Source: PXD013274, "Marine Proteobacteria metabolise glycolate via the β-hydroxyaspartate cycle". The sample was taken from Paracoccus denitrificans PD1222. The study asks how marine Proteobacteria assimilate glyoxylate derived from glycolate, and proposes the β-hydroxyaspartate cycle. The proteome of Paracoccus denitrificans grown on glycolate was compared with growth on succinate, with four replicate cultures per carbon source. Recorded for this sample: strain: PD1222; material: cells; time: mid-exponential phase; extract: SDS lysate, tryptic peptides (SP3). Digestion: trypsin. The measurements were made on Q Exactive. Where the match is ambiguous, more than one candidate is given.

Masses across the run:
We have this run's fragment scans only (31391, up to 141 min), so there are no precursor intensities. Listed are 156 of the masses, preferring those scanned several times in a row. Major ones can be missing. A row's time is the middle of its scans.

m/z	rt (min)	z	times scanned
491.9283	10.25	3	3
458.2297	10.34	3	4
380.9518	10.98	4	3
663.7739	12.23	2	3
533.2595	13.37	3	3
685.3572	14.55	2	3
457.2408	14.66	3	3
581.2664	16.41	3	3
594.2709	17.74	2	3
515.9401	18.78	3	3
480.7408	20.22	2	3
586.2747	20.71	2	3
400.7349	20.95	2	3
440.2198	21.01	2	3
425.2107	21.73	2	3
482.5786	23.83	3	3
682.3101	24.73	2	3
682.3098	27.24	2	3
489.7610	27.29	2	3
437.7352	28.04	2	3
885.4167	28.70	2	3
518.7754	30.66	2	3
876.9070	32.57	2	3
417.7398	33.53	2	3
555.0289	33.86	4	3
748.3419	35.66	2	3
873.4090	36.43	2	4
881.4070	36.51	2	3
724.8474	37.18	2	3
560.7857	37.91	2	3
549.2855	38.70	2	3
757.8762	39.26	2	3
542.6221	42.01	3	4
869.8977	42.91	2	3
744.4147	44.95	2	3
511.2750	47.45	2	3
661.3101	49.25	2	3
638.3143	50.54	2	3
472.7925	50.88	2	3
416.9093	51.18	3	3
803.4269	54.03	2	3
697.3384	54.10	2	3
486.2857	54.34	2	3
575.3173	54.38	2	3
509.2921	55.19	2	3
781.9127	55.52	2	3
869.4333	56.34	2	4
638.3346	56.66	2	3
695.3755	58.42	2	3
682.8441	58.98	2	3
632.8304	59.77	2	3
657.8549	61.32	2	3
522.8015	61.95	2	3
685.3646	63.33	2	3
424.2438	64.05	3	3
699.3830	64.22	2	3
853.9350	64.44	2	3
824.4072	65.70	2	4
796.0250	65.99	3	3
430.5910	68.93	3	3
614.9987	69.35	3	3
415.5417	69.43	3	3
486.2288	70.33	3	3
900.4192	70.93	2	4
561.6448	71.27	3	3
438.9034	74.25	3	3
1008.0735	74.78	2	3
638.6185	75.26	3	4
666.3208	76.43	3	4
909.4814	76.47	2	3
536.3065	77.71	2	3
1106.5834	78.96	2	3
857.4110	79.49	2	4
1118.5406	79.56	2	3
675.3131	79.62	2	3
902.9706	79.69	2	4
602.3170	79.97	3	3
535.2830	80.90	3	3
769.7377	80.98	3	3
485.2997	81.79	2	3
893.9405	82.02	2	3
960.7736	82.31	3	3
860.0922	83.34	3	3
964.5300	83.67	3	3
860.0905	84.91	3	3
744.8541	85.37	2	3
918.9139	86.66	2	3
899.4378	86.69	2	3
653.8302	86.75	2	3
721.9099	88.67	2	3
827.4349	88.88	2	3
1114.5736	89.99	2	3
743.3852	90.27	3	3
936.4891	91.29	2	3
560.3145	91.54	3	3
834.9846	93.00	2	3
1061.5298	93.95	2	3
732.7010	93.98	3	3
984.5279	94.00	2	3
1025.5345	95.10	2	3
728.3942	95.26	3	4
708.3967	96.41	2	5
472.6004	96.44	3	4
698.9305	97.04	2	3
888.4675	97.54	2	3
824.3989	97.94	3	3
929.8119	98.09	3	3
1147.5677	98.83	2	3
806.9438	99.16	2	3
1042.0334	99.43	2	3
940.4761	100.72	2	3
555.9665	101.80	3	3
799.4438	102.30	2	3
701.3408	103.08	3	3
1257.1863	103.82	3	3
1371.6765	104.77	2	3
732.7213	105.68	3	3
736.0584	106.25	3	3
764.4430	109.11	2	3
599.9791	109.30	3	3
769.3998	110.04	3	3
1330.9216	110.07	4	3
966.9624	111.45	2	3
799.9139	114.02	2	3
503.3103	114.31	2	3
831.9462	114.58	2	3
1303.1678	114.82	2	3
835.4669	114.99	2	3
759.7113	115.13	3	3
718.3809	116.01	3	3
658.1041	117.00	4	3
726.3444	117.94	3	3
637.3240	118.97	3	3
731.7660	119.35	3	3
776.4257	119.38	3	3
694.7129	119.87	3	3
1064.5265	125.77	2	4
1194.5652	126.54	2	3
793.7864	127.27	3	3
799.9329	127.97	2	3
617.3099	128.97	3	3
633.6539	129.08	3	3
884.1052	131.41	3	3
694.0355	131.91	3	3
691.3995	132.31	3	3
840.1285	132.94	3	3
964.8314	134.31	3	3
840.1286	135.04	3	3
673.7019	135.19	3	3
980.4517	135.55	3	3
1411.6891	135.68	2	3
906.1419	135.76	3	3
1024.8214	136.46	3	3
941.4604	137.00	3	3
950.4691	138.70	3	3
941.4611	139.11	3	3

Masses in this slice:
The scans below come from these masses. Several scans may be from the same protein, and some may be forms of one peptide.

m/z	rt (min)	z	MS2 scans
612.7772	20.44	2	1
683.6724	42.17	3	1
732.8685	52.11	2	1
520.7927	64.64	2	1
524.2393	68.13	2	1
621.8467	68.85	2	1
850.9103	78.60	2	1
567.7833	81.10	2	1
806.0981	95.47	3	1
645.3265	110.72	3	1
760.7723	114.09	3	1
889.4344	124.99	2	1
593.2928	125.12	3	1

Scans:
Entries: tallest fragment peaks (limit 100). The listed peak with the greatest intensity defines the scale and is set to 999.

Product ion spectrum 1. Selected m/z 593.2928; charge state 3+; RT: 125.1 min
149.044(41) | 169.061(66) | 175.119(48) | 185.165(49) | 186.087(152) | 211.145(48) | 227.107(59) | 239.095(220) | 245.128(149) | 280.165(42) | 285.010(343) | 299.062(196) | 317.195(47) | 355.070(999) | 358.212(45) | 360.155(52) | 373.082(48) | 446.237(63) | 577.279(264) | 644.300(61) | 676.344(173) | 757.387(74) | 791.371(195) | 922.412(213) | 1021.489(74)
Best match: GQVDPFIVMDVMEAAR (almost certain, 99%)
Protein: Aminotransferase (Pden_1818, A1B321)
Peaks accounted for:
- 175.119: y1
- 317.195: y3
- 446.237: y4
- 577.279: y5
- 676.344: y6
- 791.371: y7
- 922.412: y8
- 1021.489: y9
- 186.087: b2
- 644.300: b6
- 757.387: b7
- 169.061: b2-NH3
- 358.212: internal PFI
- 360.155: internal DPF

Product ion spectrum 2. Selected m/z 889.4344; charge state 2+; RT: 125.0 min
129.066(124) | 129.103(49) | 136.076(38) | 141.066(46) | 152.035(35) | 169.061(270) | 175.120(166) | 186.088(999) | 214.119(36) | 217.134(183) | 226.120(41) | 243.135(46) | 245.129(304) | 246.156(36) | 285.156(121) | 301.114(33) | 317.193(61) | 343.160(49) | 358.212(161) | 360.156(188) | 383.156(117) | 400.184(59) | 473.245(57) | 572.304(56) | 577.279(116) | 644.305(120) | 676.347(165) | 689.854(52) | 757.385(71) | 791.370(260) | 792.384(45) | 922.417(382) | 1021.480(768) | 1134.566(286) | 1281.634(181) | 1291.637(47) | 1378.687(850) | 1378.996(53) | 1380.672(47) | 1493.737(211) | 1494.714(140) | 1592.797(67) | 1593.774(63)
Same neutral mass as scan 1, in a different charge state and at about the same time. The peaks in common include scan 1's b7, y1, y3, y5, y6, y7, y8 and y9.
Best match: GQVDPFIVMDVMEAAR (almost certain, 99%)
Protein: Aminotransferase (Pden_1818, A1B321)
Peaks accounted for:
- 175.120: y1
- 246.156: y2
- 317.193: y3
- 577.279: y5
- 676.347: y6
- 791.370: y7
- 922.417: y8
- 1021.480: y9
- 1134.566: y10
- 1281.634: y11
- 1378.687: y12
- 689.854: y12^2+
- 1592.797: y14
- 186.088: b2
- 285.156: b3
- 400.184: b4
- 644.305: b6
- 757.385: b7
- 169.061: b2-NH3
- 383.156: b4-NH3
- 217.134: internal PF-CO
- 245.129: internal PF
- 343.160: internal QVD
- 358.212: internal PFI
- 360.156: internal DPF

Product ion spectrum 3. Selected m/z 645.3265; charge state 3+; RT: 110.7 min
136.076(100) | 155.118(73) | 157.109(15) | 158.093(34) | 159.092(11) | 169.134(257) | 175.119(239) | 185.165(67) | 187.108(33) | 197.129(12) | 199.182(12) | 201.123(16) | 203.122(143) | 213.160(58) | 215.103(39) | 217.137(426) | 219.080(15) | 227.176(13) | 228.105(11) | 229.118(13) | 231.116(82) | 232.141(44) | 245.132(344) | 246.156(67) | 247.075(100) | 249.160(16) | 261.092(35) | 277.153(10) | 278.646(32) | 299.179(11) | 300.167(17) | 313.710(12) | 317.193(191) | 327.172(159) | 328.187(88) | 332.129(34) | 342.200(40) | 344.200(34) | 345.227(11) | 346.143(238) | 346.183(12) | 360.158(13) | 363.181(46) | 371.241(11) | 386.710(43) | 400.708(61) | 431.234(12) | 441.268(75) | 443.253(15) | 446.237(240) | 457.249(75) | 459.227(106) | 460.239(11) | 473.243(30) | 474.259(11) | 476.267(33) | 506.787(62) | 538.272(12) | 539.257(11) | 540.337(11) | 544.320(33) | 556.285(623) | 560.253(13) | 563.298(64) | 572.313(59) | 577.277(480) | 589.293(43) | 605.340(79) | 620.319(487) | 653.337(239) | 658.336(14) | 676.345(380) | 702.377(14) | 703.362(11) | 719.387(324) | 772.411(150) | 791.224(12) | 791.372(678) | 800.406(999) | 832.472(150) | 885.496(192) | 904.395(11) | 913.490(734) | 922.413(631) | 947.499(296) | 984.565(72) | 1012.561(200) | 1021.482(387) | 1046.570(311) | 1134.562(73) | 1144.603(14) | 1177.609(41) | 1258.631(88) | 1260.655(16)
Relative to scan 1, the neutral mass is about 156.10 Da heavier. The peaks in common include that scan's y1, y3, y4, y5, y6, y7, y8 and y9. Moved by the same mass: that scan's b6 to 800.406 (b7 here), b7 to 913.490 (b8 here).
Best match: RGQVDPFIVMDVMEAAR (almost certain, 99%)
Protein: Aminotransferase (Pden_1818, A1B321)
Peaks accounted for:
- 175.119: y1
- 246.156: y2
- 317.193: y3
- 446.237: y4
- 577.277: y5
- 676.345: y6
- 791.372: y7
- 922.413: y8
- 1021.482: y9
- 1134.562: y10
- 556.285: b5
- 278.646: b5^2+
- 653.337: b6
- 327.172: b6^2+
- 800.406: b7
- 400.708: b7^2+
- 913.490: b8
- 457.249: b8^2+
- 1012.561: b9
- 506.787: b9^2+
- 1258.631: b11
- 157.109: y1-H2O
- 158.093: y1-NH3
- 300.167: y3-NH3
- 560.253: y5-NH3
- 658.336: y6-H2O
- 904.395: y8-H2O
- 538.272: b5-H2O
- 539.257: b5-NH3
- 563.298: b10-H2O^2+
- 772.411: a7
- 885.496: a8
- 984.565: a9
- 185.165: internal IV-CO
- 187.108: internal VD-CO
- 203.122: internal VM-CO
- 213.160: internal IV
- 215.103: internal VD
- 219.080: internal MD-CO
- 231.116: internal VM
- 247.075: internal MD
- 261.092: internal ME
- 332.129: internal MEA
- 346.143: internal VMD
- 360.158: internal DPF
- 473.243: internal DPFI
Another precursor seems to contribute: LMVDLVGSLMGR (2+), giving y2 232.141, b2 245.132, b3 344.200, y3 363.181, b4 459.227, y4 476.267, b5 572.313, y6 620.319, y7 719.387, y8 832.472, y9 947.499, y10 1046.570, y11 1177.609

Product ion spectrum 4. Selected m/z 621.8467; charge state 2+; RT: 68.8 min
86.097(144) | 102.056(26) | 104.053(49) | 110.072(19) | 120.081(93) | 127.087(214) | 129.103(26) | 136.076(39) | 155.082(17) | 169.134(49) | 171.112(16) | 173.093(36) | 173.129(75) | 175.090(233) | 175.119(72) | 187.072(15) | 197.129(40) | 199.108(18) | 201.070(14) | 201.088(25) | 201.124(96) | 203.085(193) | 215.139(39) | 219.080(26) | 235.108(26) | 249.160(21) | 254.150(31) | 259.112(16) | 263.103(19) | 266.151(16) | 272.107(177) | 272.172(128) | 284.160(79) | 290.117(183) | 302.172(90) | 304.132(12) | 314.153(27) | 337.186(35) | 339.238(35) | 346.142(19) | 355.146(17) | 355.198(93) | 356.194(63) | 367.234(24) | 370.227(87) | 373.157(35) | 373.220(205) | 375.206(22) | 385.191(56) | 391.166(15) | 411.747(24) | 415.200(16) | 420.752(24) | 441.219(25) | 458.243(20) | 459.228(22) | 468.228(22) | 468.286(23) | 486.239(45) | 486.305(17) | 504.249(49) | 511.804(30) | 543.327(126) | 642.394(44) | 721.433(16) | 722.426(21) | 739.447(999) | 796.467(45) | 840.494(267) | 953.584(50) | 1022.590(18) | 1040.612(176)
Best match: AMSLTPVGIPTR (almost certain, 99%)
Protein: Aminotransferase (Pden_1818, A1B321)
Peaks accounted for:
- 175.119: y1
- 373.220: y3
- 486.305: y4
- 543.327: y5
- 642.394: y6
- 739.447: y7
- 370.227: y7^2+
- 840.494: y8
- 420.752: y8^2+
- 953.584: y9
- 1040.612: y10
- 203.085: b2
- 290.117: b3
- 504.249: b5
- 356.194: y3-NH3
- 721.433: y7-H2O
- 722.426: y7-NH3
- 411.747: y8-H2O^2+
- 511.804: y10-H2O^2+
- 272.107: b3-H2O
- 385.191: b4-H2O
- 486.239: b5-H2O
- 175.090: a2
- 169.134: internal PV-CO
- 171.112: internal GI
- 173.129: internal SL-CO
- 197.129: internal PV
- 199.108: internal TP
- 201.070: internal MS-H2O
- 201.124: internal SL
- 215.139: internal LT
- 219.080: internal MS
- 254.150: internal PVG
- 284.160: internal SLT-H2O
- 302.172: internal SLT
- 355.198: internal TPVG
- 367.234: internal PVGI
- 86.097: imm(L/I)
- 104.053: imm(M)

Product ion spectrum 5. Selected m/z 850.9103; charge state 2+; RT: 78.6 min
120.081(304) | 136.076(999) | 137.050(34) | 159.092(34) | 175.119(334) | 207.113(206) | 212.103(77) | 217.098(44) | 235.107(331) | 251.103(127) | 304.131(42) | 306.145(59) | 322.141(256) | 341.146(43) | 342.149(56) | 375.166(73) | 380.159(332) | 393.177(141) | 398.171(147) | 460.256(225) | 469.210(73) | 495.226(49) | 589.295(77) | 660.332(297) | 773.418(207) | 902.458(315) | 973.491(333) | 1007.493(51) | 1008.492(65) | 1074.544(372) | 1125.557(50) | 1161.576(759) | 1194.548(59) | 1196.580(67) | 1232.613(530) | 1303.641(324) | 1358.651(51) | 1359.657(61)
Best match: FSYAASTAEIAEGLDR (almost certain, 99%)
Protein: Aminotransferase (Pden_1818, A1B321)
Peaks accounted for:
- 175.119: y1
- 460.256: y4
- 589.295: y5
- 660.332: y6
- 773.418: y7
- 902.458: y8
- 973.491: y9
- 1074.544: y10
- 1161.576: y11
- 1232.613: y12
- 1303.641: y13
- 235.107: b2
- 398.171: b3
- 469.210: b4
- 217.098: b2-H2O
- 380.159: b3-H2O
- 207.113: a2
- 251.103: internal SY
- 304.131: internal SYA-H2O
- 306.145: internal YAA
- 322.141: internal SYA
- 393.177: internal SYAA
- 120.081: imm(F)
- 136.076: imm(Y)

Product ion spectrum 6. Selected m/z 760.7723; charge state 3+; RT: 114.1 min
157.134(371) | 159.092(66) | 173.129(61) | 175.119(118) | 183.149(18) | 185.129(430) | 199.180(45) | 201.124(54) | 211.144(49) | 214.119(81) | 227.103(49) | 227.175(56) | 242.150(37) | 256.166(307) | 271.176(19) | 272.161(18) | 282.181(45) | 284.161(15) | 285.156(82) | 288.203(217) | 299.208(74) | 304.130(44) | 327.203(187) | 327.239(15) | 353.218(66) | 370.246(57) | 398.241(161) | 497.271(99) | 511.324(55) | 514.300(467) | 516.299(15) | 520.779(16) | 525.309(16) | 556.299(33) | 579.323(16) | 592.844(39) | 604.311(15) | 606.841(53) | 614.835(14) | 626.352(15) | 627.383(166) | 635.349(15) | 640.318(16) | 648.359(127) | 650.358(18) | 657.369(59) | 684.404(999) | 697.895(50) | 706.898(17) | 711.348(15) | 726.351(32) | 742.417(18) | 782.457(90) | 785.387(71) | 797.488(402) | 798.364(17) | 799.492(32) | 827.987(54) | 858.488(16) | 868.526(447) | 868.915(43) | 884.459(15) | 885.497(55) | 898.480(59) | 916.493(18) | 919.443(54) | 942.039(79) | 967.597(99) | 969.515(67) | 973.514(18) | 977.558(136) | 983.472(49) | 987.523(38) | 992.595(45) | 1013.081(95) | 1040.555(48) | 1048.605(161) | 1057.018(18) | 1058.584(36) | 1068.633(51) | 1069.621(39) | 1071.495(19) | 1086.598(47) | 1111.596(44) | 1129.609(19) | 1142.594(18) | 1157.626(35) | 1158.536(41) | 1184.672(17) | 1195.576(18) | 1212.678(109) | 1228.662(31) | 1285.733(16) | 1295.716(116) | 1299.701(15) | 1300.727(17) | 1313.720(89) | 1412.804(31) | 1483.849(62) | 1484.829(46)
Best match: ALAAALDRPLGYTVALGLPELR (almost certain, 99%)
Protein: Aminotransferase (Pden_1818, A1B321)
Peaks accounted for:
- 175.119: y1
- 288.203: y2
- 514.300: y4
- 627.383: y5
- 684.404: y6
- 797.488: y7
- 868.526: y8
- 967.597: y9
- 1068.633: y10
- 827.987: y15^2+
- 885.497: y16^2+
- 942.039: y17^2+
- 977.558: y18^2+
- 1013.081: y19^2+
- 1048.605: y20^2+
- 185.129: b2
- 256.166: b3
- 327.203: b4
- 398.241: b5
- 511.324: b6
- 626.352: b7
- 782.457: b8
- 992.595: b10
- 525.309: b11^2+
- 1212.678: b12
- 606.841: b12^2+
- 1313.720: b13
- 657.369: b13^2+
- 1412.804: b14
- 706.898: b14^2+
- 742.417: b15^2+
- 271.176: y2-NH3
- 497.271: y4-NH3
- 516.299: b11-H2O^2+
- 1295.716: b13-H2O
- 648.359: b13-H2O^2+
- 697.895: b14-H2O^2+
- 157.134: a2
- 299.208: a4
- 370.246: a5
- 1285.733: a13
- 173.129: internal TV-CO
- 183.149: internal PL-CO
- 201.124: internal TV
- 211.144: internal PL
- 214.119: internal AAA
- 227.103: internal PE
- 242.150: internal ALG
- 272.161: internal TVA

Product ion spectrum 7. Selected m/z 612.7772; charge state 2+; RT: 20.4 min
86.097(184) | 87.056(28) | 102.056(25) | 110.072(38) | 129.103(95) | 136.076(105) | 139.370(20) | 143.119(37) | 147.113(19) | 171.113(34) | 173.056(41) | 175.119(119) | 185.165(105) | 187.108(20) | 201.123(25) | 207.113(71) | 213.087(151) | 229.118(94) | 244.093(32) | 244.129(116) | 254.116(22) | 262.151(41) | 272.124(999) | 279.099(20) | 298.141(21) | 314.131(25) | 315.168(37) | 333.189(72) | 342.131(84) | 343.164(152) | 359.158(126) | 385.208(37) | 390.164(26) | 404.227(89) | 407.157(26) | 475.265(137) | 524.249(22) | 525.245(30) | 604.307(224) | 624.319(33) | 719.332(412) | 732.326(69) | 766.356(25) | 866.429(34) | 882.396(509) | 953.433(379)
Best match: GDVAYDEAAASR (almost certain, 99%)
Protein: Cytochrome c, class II (Pden_2544, A1B537)
Peaks accounted for:
- 175.119: y1
- 262.151: y2
- 333.189: y3
- 404.227: y4
- 475.265: y5
- 604.307: y6
- 719.332: y7
- 882.396: y8
- 953.433: y9
- 173.056: b2
- 272.124: b3
- 343.164: b4
- 254.116: b3-H2O
- 244.129: a3
- 315.168: a4
- 143.119: internal VA-CO
- 171.113: internal VA
- 279.099: internal YD
- 102.056: imm(E)
- 136.076: imm(Y)

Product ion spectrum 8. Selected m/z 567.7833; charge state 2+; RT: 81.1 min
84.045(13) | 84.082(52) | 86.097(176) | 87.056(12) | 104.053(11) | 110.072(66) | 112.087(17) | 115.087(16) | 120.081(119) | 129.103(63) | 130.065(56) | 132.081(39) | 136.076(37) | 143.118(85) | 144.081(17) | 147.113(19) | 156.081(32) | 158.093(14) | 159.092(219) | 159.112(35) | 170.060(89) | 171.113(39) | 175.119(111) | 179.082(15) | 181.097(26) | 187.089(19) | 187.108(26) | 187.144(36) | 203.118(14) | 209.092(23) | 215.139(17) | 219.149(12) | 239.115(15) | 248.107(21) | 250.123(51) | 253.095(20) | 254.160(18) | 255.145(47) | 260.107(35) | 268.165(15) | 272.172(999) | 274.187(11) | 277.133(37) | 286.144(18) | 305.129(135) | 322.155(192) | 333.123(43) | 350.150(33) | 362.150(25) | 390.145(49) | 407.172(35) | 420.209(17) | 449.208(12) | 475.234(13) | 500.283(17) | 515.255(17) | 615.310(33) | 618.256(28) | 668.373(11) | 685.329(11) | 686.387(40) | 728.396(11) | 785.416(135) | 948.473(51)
Best match: WYGLDLDPR (almost certain, 99%)
Protein: Aminotransferase (Pden_1818, A1B321)
Peaks accounted for:
- 175.119: y1
- 272.172: y2
- 500.283: y4
- 615.310: y5
- 728.396: y6
- 785.416: y7
- 948.473: y8
- 350.150: b2
- 407.172: b3
- 158.093: y1-NH3
- 254.160: y2-H2O
- 255.145: y2-NH3
- 322.155: a2
- 143.118: internal GL-CO
- 171.113: internal GL
- 86.097: imm(L/I)
- 112.087: imm(R-NH3)
- 136.076: imm(Y)
- 159.092: imm(W)

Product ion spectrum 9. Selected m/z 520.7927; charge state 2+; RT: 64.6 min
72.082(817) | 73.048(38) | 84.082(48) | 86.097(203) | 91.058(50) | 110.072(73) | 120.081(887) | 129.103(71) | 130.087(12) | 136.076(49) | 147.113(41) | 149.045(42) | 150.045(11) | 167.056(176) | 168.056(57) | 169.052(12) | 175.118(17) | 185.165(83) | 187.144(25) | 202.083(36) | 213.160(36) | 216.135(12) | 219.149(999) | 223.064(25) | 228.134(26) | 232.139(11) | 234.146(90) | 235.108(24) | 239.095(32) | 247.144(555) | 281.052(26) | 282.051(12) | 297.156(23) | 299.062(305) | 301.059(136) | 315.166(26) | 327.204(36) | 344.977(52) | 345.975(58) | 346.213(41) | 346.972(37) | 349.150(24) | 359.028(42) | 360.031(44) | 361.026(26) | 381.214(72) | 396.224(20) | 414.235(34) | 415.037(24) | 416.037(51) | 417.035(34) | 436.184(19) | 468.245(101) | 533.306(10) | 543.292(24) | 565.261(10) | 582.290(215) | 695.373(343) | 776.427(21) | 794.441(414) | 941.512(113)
Best match: VFVINSFSK (almost certain, 99%)
Protein: Aminotransferase (Pden_1818, A1B321)
Peaks accounted for:
- 147.113: y1
- 234.146: y2
- 381.214: y3
- 468.245: y4
- 582.290: y5
- 695.373: y6
- 794.441: y7
- 941.512: y8
- 247.144: b2
- 346.213: b3
- 129.103: y1-H2O
- 130.087: y1-NH3
- 216.135: y2-H2O
- 565.261: y5-NH3
- 776.427: y7-H2O
- 219.149: a2
- 185.165: internal VI-CO
- 202.083: internal NS
- 213.160: internal VI
- 228.134: internal IN
- 235.108: internal SF
- 297.156: internal INS-H2O
- 315.166: internal INS
- 327.204: internal VIN
- 349.150: internal NSF
- 414.235: internal VINS
- 436.184: internal NSFS
- 72.082: imm(V)
- 84.082: imm(K-NH3)
- 86.097: imm(L/I)
- 120.081: imm(F)

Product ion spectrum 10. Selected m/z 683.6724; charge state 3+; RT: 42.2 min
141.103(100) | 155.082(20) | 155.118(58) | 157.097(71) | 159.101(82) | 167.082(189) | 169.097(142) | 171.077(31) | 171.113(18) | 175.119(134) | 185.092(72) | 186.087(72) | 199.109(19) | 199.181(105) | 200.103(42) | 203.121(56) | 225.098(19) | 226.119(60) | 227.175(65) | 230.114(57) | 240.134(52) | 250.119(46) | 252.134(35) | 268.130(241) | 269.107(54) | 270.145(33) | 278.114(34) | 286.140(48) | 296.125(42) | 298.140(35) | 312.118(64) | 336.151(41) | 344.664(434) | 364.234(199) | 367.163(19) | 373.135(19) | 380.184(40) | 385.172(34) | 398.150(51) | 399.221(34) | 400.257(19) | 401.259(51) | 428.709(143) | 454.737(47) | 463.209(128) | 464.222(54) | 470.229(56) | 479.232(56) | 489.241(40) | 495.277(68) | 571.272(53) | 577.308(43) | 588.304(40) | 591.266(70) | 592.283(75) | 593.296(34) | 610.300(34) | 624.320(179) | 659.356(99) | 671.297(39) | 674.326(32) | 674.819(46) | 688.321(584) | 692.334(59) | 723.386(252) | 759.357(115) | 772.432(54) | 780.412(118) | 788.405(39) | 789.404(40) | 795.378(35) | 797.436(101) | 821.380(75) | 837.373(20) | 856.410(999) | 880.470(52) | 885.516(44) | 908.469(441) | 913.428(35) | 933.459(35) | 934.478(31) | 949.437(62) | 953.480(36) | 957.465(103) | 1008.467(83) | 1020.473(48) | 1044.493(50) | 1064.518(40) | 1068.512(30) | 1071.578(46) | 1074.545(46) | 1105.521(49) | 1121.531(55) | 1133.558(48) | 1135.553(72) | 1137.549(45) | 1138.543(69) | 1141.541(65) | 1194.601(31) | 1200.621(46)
Best match: IIHMEVGQPSTPAPQGAC(+57.02)R (almost certain, 99%)
Protein: Aminotransferase (Pden_1818, A1B321)
Peaks accounted for:
- 175.119: y1
- 463.209: y4
- 591.266: y5
- 688.321: y6
- 344.664: y6^2+
- 759.357: y7
- 380.184: y7^2+
- 856.410: y8
- 428.709: y8^2+
- 957.465: y9
- 479.232: y9^2+
- 1044.493: y10
- 1141.541: y11
- 571.272: y11^2+
- 227.175: b2
- 364.234: b3
- 495.277: b4
- 624.320: b5
- 723.386: b6
- 780.412: b7
- 908.469: b8
- 454.737: b8^2+
- 671.297: y6-NH3
- 336.151: y6-NH3^2+
- 470.229: y9-H2O^2+
- 1074.545: b10-H2O
- 588.304: b11-H2O^2+
- 199.181: a2
- 880.470: a8
- 141.103: internal PA-CO
- 157.097: internal VG
- 167.082: internal PS-H2O
- 169.097: internal PA
- 171.113: internal TP-CO
- 185.092: internal PS
- 186.087: internal GQ
- 199.109: internal TP
- 226.119: internal QP
- 252.134: internal TPA-H2O
- 268.130: internal EVG-H2O
- 269.107: internal HM
- 270.145: internal TPA
- 286.140: internal EVG
- 398.150: internal HME

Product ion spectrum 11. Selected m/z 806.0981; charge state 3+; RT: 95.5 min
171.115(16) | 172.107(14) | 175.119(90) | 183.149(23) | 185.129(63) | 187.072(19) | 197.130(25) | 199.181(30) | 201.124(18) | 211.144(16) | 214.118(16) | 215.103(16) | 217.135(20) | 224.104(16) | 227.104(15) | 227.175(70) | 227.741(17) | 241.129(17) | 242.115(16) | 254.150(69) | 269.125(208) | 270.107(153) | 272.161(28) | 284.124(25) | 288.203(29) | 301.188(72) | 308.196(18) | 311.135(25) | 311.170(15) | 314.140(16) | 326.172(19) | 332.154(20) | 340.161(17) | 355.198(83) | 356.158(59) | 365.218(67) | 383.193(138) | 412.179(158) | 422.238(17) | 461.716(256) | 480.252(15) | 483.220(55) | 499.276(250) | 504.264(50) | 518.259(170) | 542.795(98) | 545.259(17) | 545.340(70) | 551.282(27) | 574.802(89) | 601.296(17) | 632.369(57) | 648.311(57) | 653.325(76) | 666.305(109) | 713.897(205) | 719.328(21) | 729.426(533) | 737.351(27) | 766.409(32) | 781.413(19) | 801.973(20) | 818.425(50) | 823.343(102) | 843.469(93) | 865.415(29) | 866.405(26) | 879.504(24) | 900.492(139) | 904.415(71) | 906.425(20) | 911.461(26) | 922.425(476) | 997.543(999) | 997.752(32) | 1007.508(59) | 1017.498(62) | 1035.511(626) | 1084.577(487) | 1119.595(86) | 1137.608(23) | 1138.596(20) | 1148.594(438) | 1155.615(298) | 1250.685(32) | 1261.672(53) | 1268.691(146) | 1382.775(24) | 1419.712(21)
Best match: PGDLPADAQGLILASPGNPSGTVLR (almost certain, 99%)
Protein: Aminotransferase (Pden_1818, A1B321)
Peaks accounted for:
- 175.119: y1
- 288.203: y2
- 545.340: y5
- 632.369: y6
- 729.426: y7
- 365.218: y7^2+
- 843.469: y8
- 422.238: y8^2+
- 900.492: y9
- 997.543: y10
- 499.276: y10^2+
- 1084.577: y11
- 542.795: y11^2+
- 1155.615: y12
- 1268.691: y13
- 270.107: b3
- 383.193: b4
- 551.282: b6
- 666.305: b7
- 737.351: b8
- 865.415: b9
- 922.425: b10
- 1035.511: b11
- 1148.594: b12
- 1261.672: b13
- 1137.608: y12-H2O
- 1138.596: y12-NH3
- 1250.685: y13-H2O
- 719.328: b8-H2O
- 904.415: b10-H2O
- 1017.498: b11-H2O
- 242.115: a3
- 355.198: a4
- 183.149: internal LP-CO
- 185.129: internal LA
- 187.072: internal AD
- 199.181: internal LI-CO
- 201.124: internal TV
- 211.144: internal LP
- 227.175: internal LI
- 254.150: internal LAS-H2O
- 269.125: internal PGN
- 272.161: internal LAS
- 284.124: internal PAD
- 326.172: internal DLP
- 356.158: internal SPGN
- 483.220: internal PADAQ

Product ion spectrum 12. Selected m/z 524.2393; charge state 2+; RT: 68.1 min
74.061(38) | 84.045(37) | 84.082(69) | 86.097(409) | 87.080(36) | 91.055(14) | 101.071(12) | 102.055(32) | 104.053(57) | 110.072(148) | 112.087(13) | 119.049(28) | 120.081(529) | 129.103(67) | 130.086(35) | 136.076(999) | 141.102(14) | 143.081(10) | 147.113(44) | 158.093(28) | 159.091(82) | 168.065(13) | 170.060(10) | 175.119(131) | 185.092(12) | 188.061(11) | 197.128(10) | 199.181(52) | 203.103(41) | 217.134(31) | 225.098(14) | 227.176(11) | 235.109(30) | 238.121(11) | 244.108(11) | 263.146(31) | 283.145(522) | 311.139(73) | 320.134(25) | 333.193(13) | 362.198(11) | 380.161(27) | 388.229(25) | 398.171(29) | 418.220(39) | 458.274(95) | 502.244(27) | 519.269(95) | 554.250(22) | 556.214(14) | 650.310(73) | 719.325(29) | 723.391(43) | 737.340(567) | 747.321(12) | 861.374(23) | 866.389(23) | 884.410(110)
Best match: YFSMTGWR (almost certain, 99%)
Protein: Aminotransferase (Pden_1818, A1B321)
Peaks accounted for:
- 175.119: y1
- 418.220: y3
- 519.269: y4
- 650.310: y5
- 737.340: y6
- 884.410: y7
- 311.139: b2
- 398.171: b3
- 158.093: y1-NH3
- 502.244: y4-NH3
- 719.325: y6-H2O
- 380.161: b3-H2O
- 283.145: a2
- 235.109: internal FS
- 244.108: internal GW
- 74.061: imm(T)
- 104.053: imm(M)
- 112.087: imm(R-NH3)
- 120.081: imm(F)
- 136.076: imm(Y)
- 159.091: imm(W)

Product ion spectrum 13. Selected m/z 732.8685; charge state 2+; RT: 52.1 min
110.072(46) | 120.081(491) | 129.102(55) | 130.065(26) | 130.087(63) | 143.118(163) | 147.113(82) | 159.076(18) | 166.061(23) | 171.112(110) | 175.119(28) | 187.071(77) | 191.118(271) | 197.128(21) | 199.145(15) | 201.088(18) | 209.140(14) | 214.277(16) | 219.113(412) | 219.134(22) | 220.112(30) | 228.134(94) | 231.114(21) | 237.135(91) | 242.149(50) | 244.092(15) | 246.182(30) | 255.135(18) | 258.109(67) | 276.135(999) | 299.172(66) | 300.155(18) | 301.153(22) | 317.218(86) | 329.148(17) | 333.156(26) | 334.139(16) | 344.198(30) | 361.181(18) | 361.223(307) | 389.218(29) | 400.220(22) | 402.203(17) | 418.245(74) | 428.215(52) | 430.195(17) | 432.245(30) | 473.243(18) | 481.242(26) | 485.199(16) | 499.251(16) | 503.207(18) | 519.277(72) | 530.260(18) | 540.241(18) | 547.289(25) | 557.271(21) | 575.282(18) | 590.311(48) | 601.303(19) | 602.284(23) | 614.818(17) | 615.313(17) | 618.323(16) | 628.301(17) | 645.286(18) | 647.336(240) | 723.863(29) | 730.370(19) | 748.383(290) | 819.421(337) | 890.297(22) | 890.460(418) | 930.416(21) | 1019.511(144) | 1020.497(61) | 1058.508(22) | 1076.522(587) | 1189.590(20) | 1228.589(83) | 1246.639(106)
Best match: FAGLGEAATGASDAVK (almost certain, 99%)
Protein: Cytochrome c, class II (Pden_2544, A1B537)
Peaks accounted for:
- 147.113: y1
- 246.182: y2
- 317.218: y3
- 432.245: y4
- 519.277: y5
- 590.311: y6
- 647.336: y7
- 748.383: y8
- 819.421: y9
- 890.460: y10
- 1076.522: y12
- 1246.639: y14
- 219.113: b2
- 276.135: b3
- 389.218: b4
- 575.282: b6
- 129.102: y1-H2O
- 130.087: y1-NH3
- 730.370: y8-H2O
- 1058.508: y12-H2O
- 614.818: y14-H2O^2+
- 557.271: b6-H2O
- 191.118: a2
- 361.223: a4
- 547.289: a6
- 723.863: prec-H2O^2+
- 143.118: internal GL-CO
- 159.076: internal TG
- 171.112: internal GL
- 187.071: internal GE
- 201.088: internal EA
- 228.134: internal GLG
- 242.149: internal AGL
- 258.109: internal GEA
- 299.172: internal AGLG
- 300.155: internal LGE
- 301.153: internal AATG
- 329.148: internal GEAA
- 120.081: imm(F)

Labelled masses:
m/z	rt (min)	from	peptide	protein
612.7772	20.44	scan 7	GDVAYDEAAASR	Cytochrome c, class II (A1B537)
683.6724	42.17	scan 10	IIHMEVGQPSTPAPQGAC(+57.02)R	Aminotransferase (A1B321)
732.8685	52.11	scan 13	FAGLGEAATGASDAVK	Cytochrome c, class II (A1B537)
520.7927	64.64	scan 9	VFVINSFSK	Aminotransferase (A1B321)
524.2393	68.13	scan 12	YFSMTGWR	Aminotransferase (A1B321)
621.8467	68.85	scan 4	AMSLTPVGIPTR	Aminotransferase (A1B321)
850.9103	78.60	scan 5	FSYAASTAEIAEGLDR	Aminotransferase (A1B321)
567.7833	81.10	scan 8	WYGLDLDPR	Aminotransferase (A1B321)
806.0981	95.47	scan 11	PGDLPADAQGLILASPGNPSGTVLR	Aminotransferase (A1B321)
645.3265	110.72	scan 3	RGQVDPFIVMDVMEAAR	Aminotransferase (A1B321)
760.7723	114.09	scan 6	ALAAALDRPLGYTVALGLPELR	Aminotransferase (A1B321)
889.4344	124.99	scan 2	GQVDPFIVMDVMEAAR	Aminotransferase (A1B321)
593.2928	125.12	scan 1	GQVDPFIVMDVMEAAR	Aminotransferase (A1B321)

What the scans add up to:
- Scans 1, 2, 3, 4, 5, 6, 8, 9, 10, 11 and 12: 10 peptides of Aminotransferase (Pden_1818, A1B321). These scans cover residues 6-22, 31-71, 81-89, 131-142, 151-175, 218-234 and 355-370 of its 378 residues.
- Scans 7 and 13: 2 peptides of Cytochrome c, class II (Pden_2544, A1B537). These scans cover residues 59-70 and 116-131 of its 159 residues.